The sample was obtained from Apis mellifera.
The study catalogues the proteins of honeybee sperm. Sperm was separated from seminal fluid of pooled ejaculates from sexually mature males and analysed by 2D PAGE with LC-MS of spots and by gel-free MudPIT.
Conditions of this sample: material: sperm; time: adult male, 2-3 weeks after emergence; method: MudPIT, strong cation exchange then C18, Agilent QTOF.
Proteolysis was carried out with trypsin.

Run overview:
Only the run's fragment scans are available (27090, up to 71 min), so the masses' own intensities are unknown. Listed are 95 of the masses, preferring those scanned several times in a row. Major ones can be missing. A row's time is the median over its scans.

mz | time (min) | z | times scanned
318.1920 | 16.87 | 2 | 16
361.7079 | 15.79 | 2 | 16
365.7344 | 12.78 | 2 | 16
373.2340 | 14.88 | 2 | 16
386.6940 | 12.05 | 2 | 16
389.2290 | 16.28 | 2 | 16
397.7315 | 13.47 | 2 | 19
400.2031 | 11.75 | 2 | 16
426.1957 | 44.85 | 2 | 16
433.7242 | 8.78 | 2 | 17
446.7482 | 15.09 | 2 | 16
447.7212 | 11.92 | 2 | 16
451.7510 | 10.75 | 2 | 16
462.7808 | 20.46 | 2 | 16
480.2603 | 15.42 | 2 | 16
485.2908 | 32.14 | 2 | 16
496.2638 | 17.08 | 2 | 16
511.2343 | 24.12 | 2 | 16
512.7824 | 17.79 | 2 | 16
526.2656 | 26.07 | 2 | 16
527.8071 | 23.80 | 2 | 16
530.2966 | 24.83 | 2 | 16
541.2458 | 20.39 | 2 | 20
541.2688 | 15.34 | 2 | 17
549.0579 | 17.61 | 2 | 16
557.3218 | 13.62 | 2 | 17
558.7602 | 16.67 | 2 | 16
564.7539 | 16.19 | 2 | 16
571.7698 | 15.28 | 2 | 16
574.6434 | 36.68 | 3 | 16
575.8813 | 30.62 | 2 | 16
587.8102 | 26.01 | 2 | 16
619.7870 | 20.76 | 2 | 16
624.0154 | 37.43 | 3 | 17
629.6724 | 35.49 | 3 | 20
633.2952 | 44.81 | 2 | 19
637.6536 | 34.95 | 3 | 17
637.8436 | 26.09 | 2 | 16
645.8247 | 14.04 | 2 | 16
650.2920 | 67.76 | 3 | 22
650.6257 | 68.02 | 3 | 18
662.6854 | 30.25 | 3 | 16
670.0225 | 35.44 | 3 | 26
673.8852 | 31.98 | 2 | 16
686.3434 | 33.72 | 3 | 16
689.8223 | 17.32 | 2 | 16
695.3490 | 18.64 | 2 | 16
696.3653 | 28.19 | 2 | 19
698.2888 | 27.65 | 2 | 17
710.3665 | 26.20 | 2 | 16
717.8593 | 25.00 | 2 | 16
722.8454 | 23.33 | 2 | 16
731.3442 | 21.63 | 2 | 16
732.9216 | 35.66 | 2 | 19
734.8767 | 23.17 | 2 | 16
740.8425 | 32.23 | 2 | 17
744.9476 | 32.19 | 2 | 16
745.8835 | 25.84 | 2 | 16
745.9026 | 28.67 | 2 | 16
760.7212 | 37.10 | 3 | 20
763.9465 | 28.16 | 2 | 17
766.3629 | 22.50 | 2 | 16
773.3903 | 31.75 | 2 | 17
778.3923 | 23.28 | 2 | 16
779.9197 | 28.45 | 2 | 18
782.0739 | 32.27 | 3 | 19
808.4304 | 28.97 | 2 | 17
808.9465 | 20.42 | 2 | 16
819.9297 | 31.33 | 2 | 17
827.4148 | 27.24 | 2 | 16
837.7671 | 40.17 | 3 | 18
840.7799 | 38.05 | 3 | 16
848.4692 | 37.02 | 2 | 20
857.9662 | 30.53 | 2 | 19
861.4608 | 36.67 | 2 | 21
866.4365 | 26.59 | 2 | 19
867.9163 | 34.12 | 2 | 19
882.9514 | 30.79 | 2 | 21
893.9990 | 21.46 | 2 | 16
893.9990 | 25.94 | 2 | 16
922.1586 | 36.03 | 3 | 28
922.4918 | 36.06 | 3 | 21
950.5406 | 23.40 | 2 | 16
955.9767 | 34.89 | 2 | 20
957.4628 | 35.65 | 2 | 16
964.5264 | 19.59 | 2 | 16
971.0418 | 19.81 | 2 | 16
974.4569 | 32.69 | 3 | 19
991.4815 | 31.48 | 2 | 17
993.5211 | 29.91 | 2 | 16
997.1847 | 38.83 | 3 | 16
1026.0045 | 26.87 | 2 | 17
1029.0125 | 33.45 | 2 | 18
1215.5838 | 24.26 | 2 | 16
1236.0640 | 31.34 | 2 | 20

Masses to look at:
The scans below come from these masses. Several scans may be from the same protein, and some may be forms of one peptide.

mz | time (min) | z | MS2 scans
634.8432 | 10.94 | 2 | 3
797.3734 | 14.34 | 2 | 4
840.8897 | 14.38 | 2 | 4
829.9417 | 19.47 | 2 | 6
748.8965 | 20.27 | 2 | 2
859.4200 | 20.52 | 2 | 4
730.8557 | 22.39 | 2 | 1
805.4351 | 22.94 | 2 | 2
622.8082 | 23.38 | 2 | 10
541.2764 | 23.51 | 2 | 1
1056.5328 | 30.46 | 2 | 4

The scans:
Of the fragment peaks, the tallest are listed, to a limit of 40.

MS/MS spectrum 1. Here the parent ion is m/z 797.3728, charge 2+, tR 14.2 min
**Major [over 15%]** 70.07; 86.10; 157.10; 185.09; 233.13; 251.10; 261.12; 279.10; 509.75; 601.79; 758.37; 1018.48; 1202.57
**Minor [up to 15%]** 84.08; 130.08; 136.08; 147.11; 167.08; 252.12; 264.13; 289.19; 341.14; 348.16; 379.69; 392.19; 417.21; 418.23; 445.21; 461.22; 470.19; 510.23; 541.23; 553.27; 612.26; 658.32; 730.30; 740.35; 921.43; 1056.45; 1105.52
Marked peaks:
- a2, 251.10
- y7, 758.37
- b2, 279.10
- immonium L/I, 86.10
- y11, 1202.57
- y9^2, 509.75
- y9, 1018.48
- int PY-28, 233.13
- int PS, 185.09
- y11^2, 601.79
- int PS-28, 157.10
- int PY, 261.12
- y10, 1105.52
- y10^2, 553.27
- y7^2, 379.69
- int PNE, 341.14
- int PS-18, 167.08
- y8, 921.43
- y8^2, 461.22
- b3, 392.19
- int PNEE, 470.19
- immonium Y, 136.08
- y3, 289.19
- int SPY, 348.16
- int PNEEAA, 612.26
- y4, 418.23
- int PNEEA, 541.23
- immonium K-17, 84.08
- y1, 147.11
- int PSPY, 445.21
- int PYPNEE, 730.30
Peptide candidates:
- DYIPSPYPNEEAAK | high

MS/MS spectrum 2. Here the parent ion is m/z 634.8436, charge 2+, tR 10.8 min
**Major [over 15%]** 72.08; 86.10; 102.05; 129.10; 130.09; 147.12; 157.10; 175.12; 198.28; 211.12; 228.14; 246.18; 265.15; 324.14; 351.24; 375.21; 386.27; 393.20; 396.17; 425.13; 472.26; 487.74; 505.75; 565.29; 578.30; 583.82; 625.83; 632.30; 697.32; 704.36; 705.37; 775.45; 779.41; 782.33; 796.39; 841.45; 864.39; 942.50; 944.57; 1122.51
Marked peaks:
- y1, 147.12
- immonium V, 72.08
- p-18^2, 625.83
- b2, 228.14
- y10^2, 578.30
- y1-17, 130.09
- y1-18, 129.10
- y8, 942.50
- b2-17, 211.12
- y7, 841.45
- y2, 246.18
Peptide candidates:
- INVTHSLEEVK | high

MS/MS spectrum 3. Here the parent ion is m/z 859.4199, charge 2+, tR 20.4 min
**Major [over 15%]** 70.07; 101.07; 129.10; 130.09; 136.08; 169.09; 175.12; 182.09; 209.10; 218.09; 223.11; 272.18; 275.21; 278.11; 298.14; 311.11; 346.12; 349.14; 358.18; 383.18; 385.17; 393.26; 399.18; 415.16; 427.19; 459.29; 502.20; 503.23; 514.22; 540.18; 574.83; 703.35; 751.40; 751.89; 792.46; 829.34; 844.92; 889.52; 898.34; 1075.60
Marked peaks:
- y8, 889.52
- y13^2, 751.40
- int PAEE, 427.19
- y9, 1075.60
- y1-18, 129.10
- int PAE, 298.14
- y2, 275.21
- b4, 385.17
- b5, 514.22
- y7, 792.46
- b7, 829.34
- y13^2+i, 751.89
- y1-17, 130.09
Peptide candidates:
- ESPAEEWPFADAIKK | high

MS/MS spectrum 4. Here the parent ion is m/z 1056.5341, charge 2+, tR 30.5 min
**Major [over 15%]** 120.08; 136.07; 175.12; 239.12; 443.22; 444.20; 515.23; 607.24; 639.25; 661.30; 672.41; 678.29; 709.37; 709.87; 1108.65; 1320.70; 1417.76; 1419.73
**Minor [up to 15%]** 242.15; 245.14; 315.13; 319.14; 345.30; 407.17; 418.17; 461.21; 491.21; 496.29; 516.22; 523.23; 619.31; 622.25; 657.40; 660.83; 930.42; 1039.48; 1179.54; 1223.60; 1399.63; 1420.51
Marked peaks:
- y12, 1417.76
- y12^2, 709.37
- b6-17, 515.23
- b5-18, 443.22
- immonium F, 120.08
- b7-17, 678.29
- b3-18, 239.12
- b5-17, 444.20
- immonium Y, 136.07
- y11, 1320.70
- y9, 1108.65
- y1, 175.12
- int NFG, 319.14
- y11^2, 660.83
- b5, 461.21
- y10, 1223.60
Peptide candidates:
- AANFGAYPPDLTYMILAQR | fairly high

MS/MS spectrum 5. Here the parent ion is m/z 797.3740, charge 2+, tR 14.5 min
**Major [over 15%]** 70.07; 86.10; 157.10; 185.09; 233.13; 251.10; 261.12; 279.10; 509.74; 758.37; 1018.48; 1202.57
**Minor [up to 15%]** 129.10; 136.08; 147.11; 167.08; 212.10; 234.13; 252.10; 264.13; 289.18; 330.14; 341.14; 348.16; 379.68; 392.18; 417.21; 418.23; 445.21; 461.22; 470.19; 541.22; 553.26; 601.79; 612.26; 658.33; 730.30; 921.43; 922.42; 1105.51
Same precursor as scan 1 and at about the same time. Shared peaks include that scan's y8, y8^2, y9, y9^2, y10, y10^2, y11 and y11^2.
Marked peaks:
- a2, 251.10
- y7, 758.37
- b2, 279.10
- y11, 1202.57
- immonium L/I, 86.10
- y9, 1018.48
- y9^2, 509.74
- int PY-28, 233.13
- immonium P, 70.07
- int PS-28, 157.10
- int PS, 185.09
- int PY, 261.12
- y11^2, 601.79
- y10^2, 553.26
- y10, 1105.51
- y7^2, 379.68
- y8, 921.43
- y8^2, 461.22
- int PNEE, 470.19
- b3, 392.18
- y1, 147.11
- int PNE, 341.14
- int PNEEA, 541.22
- int PS-18, 167.08
- int PN, 212.10
- y12^2, 658.33
- int PSPY, 445.21
- int SPY, 348.16
- y4, 418.23
- int PNEEAA, 612.26
- int PYPNEE, 730.30
- y8+i, 922.42
- y1-18, 129.10
- int SPY-18, 330.14
Peptide candidates:
- DYIPSPYPNEEAAK | high

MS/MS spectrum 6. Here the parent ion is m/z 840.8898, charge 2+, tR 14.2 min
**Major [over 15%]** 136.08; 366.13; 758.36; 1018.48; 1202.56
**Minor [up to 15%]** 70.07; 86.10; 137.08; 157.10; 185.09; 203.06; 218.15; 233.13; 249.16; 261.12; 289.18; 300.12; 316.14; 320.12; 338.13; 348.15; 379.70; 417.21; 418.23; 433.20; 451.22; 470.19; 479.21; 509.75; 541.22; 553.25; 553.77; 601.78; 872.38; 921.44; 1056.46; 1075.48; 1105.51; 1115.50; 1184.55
Against scan 5, the neutral mass is about 87.03 Da heavier. The peaks in common include scan 5's y7, y8, y9, y9^2, y10, y10^2, y11 and y11^2. Moved by the same mass: that scan's b2 to 366.13 (b3 here), b3 to 479.21 (b4 here).
Marked peaks:
- immonium Y, 136.08
- b3, 366.13
- y11, 1202.56
- y7, 758.36
- y9, 1018.48
- y9^2, 509.75
- b2, 203.06
- int PY-28, 233.13
- y10^2, 553.25
- int PS, 185.09
- int PY, 261.12
- y11^2, 601.78
- int PS-28, 157.10
- a4, 451.22
- immonium Y+i, 137.08
- immonium L/I, 86.10
- int PNEEA, 541.22
- y10, 1105.51
- y11-18, 1184.55
- y8, 921.44
- y4, 418.23
- int PNEE, 470.19
- a3, 338.13
- y2, 218.15
- b4, 479.21
- y3, 289.18
Peptide candidates:
- SDYIPSPYPNEEAAK | high

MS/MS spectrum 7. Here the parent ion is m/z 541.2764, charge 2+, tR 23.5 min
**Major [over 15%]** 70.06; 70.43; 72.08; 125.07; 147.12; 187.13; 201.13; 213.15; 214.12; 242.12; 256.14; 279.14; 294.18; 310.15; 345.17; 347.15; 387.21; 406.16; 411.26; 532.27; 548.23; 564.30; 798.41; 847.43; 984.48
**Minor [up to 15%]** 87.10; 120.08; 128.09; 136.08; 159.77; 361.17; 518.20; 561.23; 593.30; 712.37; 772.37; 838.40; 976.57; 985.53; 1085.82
Marked peaks:
- a2, 256.14
- immonium V, 72.08
- y7, 798.41
- y1, 147.12
- y2, 294.18
- p-18^2, 532.27
- y5, 564.30
- y8, 984.48
- immonium F, 120.08
Peptide candidates:
- PWSFNGVFK | high

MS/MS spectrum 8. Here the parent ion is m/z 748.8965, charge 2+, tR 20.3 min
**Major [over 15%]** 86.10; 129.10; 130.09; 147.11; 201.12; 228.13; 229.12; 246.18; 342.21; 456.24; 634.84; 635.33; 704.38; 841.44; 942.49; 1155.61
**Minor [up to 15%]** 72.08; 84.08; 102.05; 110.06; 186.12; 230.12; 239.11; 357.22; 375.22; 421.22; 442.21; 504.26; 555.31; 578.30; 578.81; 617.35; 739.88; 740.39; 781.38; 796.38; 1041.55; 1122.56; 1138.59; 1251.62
Relative to scan 2, this peptide measures about 228.11 Da heavier. Shared peaks include scan 2's y1, y2, y7, y8 and y10^2. Moved by the same mass: scan 2's b2 to 456.24 (b4 here).
Marked peaks:
- immonium L/I, 86.10
- a2, 201.12
- b2, 229.12
- y8, 942.49
- y1, 147.11
- y2, 246.18
- y11^2, 634.84
- y10, 1155.61
- int IN, 228.13
- b3, 342.21
- y6, 704.38
- y7, 841.44
- y1-17, 130.09
- b4, 456.24
- y1-18, 129.10
- y11^2+i, 635.33
- immonium K-17, 84.08
- immonium V, 72.08
- y10^2+i, 578.81
- b11, 1251.62
- p-17^2, 740.39
- y10^2, 578.30
- y9, 1041.55
- y3, 375.22
- y7^2, 421.22
- b10, 1122.56
- int TH, 239.11
- y3-18, 357.22
- y10-17, 1138.59
- immonium E, 102.05
- y5, 617.35
- y4, 504.26
- b5, 555.31
- p-18^2, 739.88
Peptide candidates:
- DLINVTHSLEEVK | high

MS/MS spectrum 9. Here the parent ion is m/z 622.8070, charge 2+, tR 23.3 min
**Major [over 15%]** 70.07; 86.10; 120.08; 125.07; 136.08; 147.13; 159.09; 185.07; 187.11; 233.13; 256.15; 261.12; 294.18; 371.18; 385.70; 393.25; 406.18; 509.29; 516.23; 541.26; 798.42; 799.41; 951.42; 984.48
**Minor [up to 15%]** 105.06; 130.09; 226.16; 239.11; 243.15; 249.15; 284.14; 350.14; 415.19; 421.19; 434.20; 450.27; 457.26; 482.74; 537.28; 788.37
Relative to scan 7, the neutral mass is about 163.06 Da heavier. Recurring here: scan 7's y2, y7 and y8.
Marked peaks:
- immonium P, 70.07
- y8, 984.48
- immonium F, 120.08
- a2, 233.13
- y7, 798.42
- immonium Y, 136.08
- y2, 294.18
- int PW-28, 256.15
- y3, 393.25
- y7+i, 799.41
- b2, 261.12
- y9^2, 541.26
- int SFNG, 406.18
- b4-18, 516.23
- b8, 951.42
- int PW, 284.14
- y4, 450.27
- y1-17, 130.09
Peptide candidates:
- YPWSFNGVFK | high

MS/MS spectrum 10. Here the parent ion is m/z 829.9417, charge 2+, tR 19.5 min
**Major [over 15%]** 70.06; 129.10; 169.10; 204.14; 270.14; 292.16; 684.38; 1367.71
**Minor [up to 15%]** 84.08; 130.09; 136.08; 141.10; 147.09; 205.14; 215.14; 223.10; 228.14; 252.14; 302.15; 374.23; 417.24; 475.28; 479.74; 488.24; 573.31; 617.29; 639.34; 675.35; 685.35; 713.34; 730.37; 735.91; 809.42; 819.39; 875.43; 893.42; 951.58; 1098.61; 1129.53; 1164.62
Marked peaks:
- y1-18, 129.10
- b2, 292.16
- y13, 1367.71
- immonium P, 70.06
- int PAT, 270.14
- y13^2, 684.38
- immonium Y, 136.08
- y1-17, 130.09
- y4, 374.23
- immonium K-17, 84.08
- int PATFAE, 617.29
- y5, 475.28
- y10, 1098.61
- y13-18^2, 675.35
- int PAT-18, 252.14
- int PATFA, 488.24
Peptide candidates:
- YKPATFAEIYTGIGK | fairly high

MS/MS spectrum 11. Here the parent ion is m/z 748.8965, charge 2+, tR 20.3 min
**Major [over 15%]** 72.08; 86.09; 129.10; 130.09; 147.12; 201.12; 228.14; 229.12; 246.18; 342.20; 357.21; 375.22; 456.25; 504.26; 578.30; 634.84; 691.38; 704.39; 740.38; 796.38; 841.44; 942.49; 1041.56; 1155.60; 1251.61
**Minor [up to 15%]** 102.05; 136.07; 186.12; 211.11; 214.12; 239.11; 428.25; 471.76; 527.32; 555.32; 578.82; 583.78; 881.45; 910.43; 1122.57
The same precursor as scan 8 and at about the same time. The peaks in common include scan 8's y4, y6, y7, y8, y9, y10, y10^2 and y11^2.
Marked peaks:
- a2, 201.12
- b2, 229.12
- immonium L/I, 86.09
- y8, 942.49
- y10, 1155.60
- y2, 246.18
- int IN, 228.14
- y1-18, 129.10
- y6, 704.39
- b4, 456.25
- y1, 147.12
- immonium V, 72.08
- y10^2, 578.30
- y1-17, 130.09
- b3, 342.20
- y4, 504.26
- y11^2, 634.84
- y9, 1041.56
- b11, 1251.61
- y7, 841.44
- y12^2, 691.38
- y3-18, 357.21
- p-17^2, 740.38
- y3, 375.22
- int NV, 214.12
- a4, 428.25
- immonium E, 102.05
- y8^2, 471.76
- a5, 527.32
- b2-18, 211.11
- int TH, 239.11
- b5, 555.32
- int NV-28, 186.12
- b10, 1122.57
Peptide candidates:
- DLINVTHSLEEVK | high

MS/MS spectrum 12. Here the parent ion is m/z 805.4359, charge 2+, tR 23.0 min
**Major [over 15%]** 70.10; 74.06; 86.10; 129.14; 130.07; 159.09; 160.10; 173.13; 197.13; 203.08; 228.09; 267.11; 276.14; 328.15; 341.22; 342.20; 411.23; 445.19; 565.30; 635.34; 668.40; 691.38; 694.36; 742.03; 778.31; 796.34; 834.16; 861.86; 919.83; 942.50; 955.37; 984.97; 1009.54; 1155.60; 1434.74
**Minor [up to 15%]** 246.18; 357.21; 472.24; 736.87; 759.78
Compared with scan 8, this peptide measures about 113.08 Da heavier. Recurring here: that scan's y2, y8 and y10. Moved by the same mass, divided by the ion's charge: that scan's b2 to 342.20 (b3 here), b5 to 668.40 (b6 here), y11^2 to 691.38 (y12^2 here).
Marked peaks:
- immonium L/I, 86.10
- b3, 342.20
- y10, 1155.60
- immonium T, 74.06
- y8, 942.50
- b6, 668.40
- y12^2, 691.38
- int LIN, 341.22
- y3-18, 357.21
- y2, 246.18
Peptide candidates:
- LDLINVTHSLEEVK | medium

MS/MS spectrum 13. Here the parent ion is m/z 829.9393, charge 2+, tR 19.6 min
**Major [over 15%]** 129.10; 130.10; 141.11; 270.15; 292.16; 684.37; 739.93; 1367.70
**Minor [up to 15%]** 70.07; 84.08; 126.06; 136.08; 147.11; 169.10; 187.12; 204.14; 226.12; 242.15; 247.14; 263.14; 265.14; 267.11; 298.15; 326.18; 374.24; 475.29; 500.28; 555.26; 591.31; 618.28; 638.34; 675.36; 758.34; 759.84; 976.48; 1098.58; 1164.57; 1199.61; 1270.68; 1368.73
Same precursor as scan 10 and at about the same time. Shared peaks include scan 10's b2, y4, y5, y13 and y13^2.
Marked peaks:
- y1-18, 129.10
- y13, 1367.70
- b2, 292.16
- y13^2, 684.37
- int PAT, 270.15
- y1, 147.11
- y4, 374.24
- y13-18^2, 675.36
- y2, 204.14
- y11, 1199.61
- y5, 475.29
- immonium Y, 136.08
- y11-18^2, 591.31
- immonium K-17, 84.08
- y6, 638.34
- y12, 1270.68
- y2-17, 187.12
- y10, 1098.58
Peptide candidates:
- YKPATFAEIYTGIGK | high

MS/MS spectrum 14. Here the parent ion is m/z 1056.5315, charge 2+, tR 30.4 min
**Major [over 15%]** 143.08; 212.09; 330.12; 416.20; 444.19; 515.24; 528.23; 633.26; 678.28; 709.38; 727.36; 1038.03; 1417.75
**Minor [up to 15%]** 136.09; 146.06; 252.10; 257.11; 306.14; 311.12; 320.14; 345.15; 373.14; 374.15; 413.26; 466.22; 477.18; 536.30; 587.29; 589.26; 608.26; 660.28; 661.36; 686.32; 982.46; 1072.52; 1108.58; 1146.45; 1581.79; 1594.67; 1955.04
Marked peaks:
- y12^2, 709.38
- y12, 1417.75
- b2, 143.08
- b5-17, 444.19
- b6-17, 515.24
- b7-17, 678.28
- y9, 1108.58
Peptide candidates:
- AANFGAYPPDLTYMILAQR | low

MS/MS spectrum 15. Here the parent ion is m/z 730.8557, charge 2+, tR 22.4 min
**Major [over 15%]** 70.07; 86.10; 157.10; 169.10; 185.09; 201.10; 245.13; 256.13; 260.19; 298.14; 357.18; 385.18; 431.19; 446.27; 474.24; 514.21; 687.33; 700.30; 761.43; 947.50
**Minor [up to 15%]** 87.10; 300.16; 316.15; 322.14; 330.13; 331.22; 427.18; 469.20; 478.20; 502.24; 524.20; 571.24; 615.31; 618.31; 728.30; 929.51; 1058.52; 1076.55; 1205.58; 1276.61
Marked peaks:
- y7, 761.43
- b4, 385.18
- b3, 256.13
- a2, 157.10
- b2, 185.09
- y4, 446.27
- immonium L/I, 86.10
- int PAE, 298.14
- y8, 947.50
- int PFAD, 431.19
- immonium P, 70.07
- y12^2, 687.33
- b6, 700.30
- int PF, 245.13
- b5, 514.21
- a4, 357.18
- y8^2, 474.24
- int PA, 169.10
- y2, 260.19
- int PFADA, 502.24
- y11, 1276.61
- int PAEE, 427.18
- y3, 331.22
- y10, 1205.58
- int DAI, 300.16
- y9, 1076.55
- y9-18, 1058.52
- y8-18, 929.51
- int AEE, 330.13
- int PFADAI, 615.31
Peptide candidates:
- SPAEEWPFADAIK | high

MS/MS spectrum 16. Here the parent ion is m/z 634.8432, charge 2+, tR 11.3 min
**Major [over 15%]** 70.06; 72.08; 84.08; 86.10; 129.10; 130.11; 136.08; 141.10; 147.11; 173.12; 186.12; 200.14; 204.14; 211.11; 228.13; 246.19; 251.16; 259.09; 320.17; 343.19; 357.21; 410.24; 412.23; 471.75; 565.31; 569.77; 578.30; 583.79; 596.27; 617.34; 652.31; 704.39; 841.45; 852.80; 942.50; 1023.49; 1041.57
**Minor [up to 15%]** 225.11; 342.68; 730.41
The same precursor as scan 2. Recurring here: scan 2's b2, y1, y2, y7, y8 and y10^2.
Marked peaks:
- b2, 228.13
- y1-18, 129.10
- immonium L/I, 86.10
- y10^2, 578.30
- y2, 246.19
- y7, 841.45
- b5, 565.31
- y3-18, 357.21
- immonium V, 72.08
- b2-17, 211.11
- y8, 942.50
- immonium K-17, 84.08
- y1, 147.11
- y9, 1041.57
- b9, 1023.49
- b4-18, 410.24
- y8^2, 471.75
- y6, 704.39
- int EE, 259.09
- y5, 617.34
- y1-18+i, 130.11
- a2, 200.14
- y7-18^2, 412.23
- y10-17^2, 569.77
Peptide candidates:
- INVTHSLEEVK | high

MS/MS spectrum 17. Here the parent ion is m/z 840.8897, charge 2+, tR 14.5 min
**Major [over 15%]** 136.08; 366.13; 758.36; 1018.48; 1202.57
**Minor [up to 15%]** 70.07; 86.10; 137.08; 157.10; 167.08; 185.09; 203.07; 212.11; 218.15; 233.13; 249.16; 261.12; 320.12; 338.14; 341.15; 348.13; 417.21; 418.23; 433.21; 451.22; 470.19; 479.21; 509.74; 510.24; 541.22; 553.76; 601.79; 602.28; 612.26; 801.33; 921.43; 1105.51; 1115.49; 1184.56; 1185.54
The same precursor as scan 6 and at about the same time. The peaks in common include that scan's y4, y7, y8, y9, y9^2, y10, y11 and y11^2.
Marked peaks:
- immonium Y, 136.08
- b3, 366.13
- y11, 1202.57
- y7, 758.36
- y9, 1018.48
- int PY-28, 233.13
- int PS, 185.09
- y9^2, 509.74
- b2, 203.07
- int PS-28, 157.10
- y11^2, 601.79
- immonium P, 70.07
- immonium L/I, 86.10
- immonium Y+i, 137.08
- y10, 1105.51
- int PY, 261.12
- y4, 418.23
- y11^2+i, 602.28
- y8, 921.43
- a4, 451.22
- int PNEE, 470.19
- b4, 479.21
- a3, 338.14
- int PNEEA, 541.22
- y11-17, 1185.54
- int PS-18, 167.08
- y11-18, 1184.56
- int PN, 212.11
- y2, 218.15
- int PNEEAA, 612.26
Peptide candidates:
- SDYIPSPYPNEEAAK | high

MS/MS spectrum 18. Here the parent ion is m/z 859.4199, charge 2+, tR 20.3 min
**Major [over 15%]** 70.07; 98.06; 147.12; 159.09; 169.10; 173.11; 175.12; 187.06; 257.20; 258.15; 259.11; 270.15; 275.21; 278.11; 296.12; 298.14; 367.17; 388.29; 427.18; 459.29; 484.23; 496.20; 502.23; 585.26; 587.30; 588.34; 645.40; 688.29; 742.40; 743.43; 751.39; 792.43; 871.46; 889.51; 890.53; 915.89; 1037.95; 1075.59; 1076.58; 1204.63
Same precursor as scan 3 and at about the same time. Recurring here: that scan's y2, y8, y9 and y13^2.
Marked peaks:
- int PAE, 298.14
- y13^2, 751.39
- y8, 889.51
- int PAEE, 427.18
- immonium P, 70.07
- y9, 1075.59
- y2, 275.21
- y3, 388.29
- y10, 1204.63
- b4-18, 367.17
- immonium W, 159.09
- y1, 147.12
- int PFADA, 502.23
- y13-18^2, 742.40
- b3-18, 296.12
- y6, 645.40
- y9+i, 1076.58
- y2-18, 257.20
- b5-18, 496.20
- y7, 792.43
Peptide candidates:
- ESPAEEWPFADAIKK | high

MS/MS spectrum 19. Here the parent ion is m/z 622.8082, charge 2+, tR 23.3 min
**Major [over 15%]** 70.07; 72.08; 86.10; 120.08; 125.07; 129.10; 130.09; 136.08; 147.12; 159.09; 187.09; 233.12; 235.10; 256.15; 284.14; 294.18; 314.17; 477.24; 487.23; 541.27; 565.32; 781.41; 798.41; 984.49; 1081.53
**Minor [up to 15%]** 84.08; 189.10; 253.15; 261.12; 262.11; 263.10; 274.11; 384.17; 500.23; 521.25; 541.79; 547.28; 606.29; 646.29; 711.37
Same precursor as scan 9 and at about the same time. Shared peaks include that scan's b2, y2, y7, y8 and y9^2.
Marked peaks:
- immonium Y, 136.08
- y7, 798.41
- immonium P, 70.07
- y9^2, 541.27
- y8, 984.49
- y2, 294.18
- immonium F, 120.08
- y1-18, 129.10
- a2, 233.12
- int PW, 284.14
- y1-17, 130.09
- y9, 1081.53
- immonium W, 159.09
- y7-17, 781.41
- int PW-28, 256.15
- y1, 147.12
- immonium V, 72.08
- int SF, 235.10
- y6, 711.37
- immonium K-17, 84.08
- b2, 261.12
- y5-17, 547.28
Peptide candidates:
- YPWSFNGVFK | high

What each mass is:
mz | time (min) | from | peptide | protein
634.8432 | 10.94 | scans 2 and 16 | INVTHSLEEVK | Cytochrome c1 2, heme protein, mitochondrial-like (A0A7M7MQK1)
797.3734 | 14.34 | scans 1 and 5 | DYIPSPYPNEEAAK | Cytochrome c1 2, heme protein, mitochondrial-like (A0A7M7MQK1)
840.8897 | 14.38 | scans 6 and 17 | SDYIPSPYPNEEAAK | Cytochrome c1 2, heme protein, mitochondrial-like (A0A7M7MQK1)
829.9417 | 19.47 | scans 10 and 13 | YKPATFAEIYTGIGK | ES1 protein homolog, mitochondrial (A0A7M7SSC1)
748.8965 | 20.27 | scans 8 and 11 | DLINVTHSLEEVK | Cytochrome c1 2, heme protein, mitochondrial-like (A0A7M7MQK1)
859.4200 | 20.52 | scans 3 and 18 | ESPAEEWPFADAIKK | ES1 protein homolog, mitochondrial (A0A7M7SSC1)
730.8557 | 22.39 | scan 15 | SPAEEWPFADAIK | ES1 protein homolog, mitochondrial (A0A7M7SSC1)
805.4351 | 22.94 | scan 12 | LDLINVTHSLEEVK (uncertain) | Cytochrome c1 2, heme protein, mitochondrial-like (A0A7M7MQK1), if the peptide is right
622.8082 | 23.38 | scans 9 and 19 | YPWSFNGVFK | Cytochrome c1 2, heme protein, mitochondrial-like (A0A7M7MQK1)
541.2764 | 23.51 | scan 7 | PWSFNGVFK | Cytochrome c1 2, heme protein, mitochondrial-like (A0A7M7MQK1)
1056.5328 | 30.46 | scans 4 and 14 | AANFGAYPPDLTYMILAQR | Cytochrome c1 2, heme protein, mitochondrial-like (A0A7M7MQK1)

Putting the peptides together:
- Scans 1, 2, 4, 5, 6, 7, 8, 9, 11, 16, 17 and 19: 7 peptides of Cytochrome c1 2, heme protein, mitochondrial-like (LOC113219091, A0A7M7MQK1). These scans cover residues 76-85, 116-128 and 154-187 of its 371 residues. Scans 12 and 14 may belong here too.
- Scans 3, 10, 13, 15 and 18: 3 peptides of ES1 protein homolog, mitochondrial (LOC102655882, A0A7M7SSC1). These scans cover residues 205-219 and 251-265 of its 275 residues.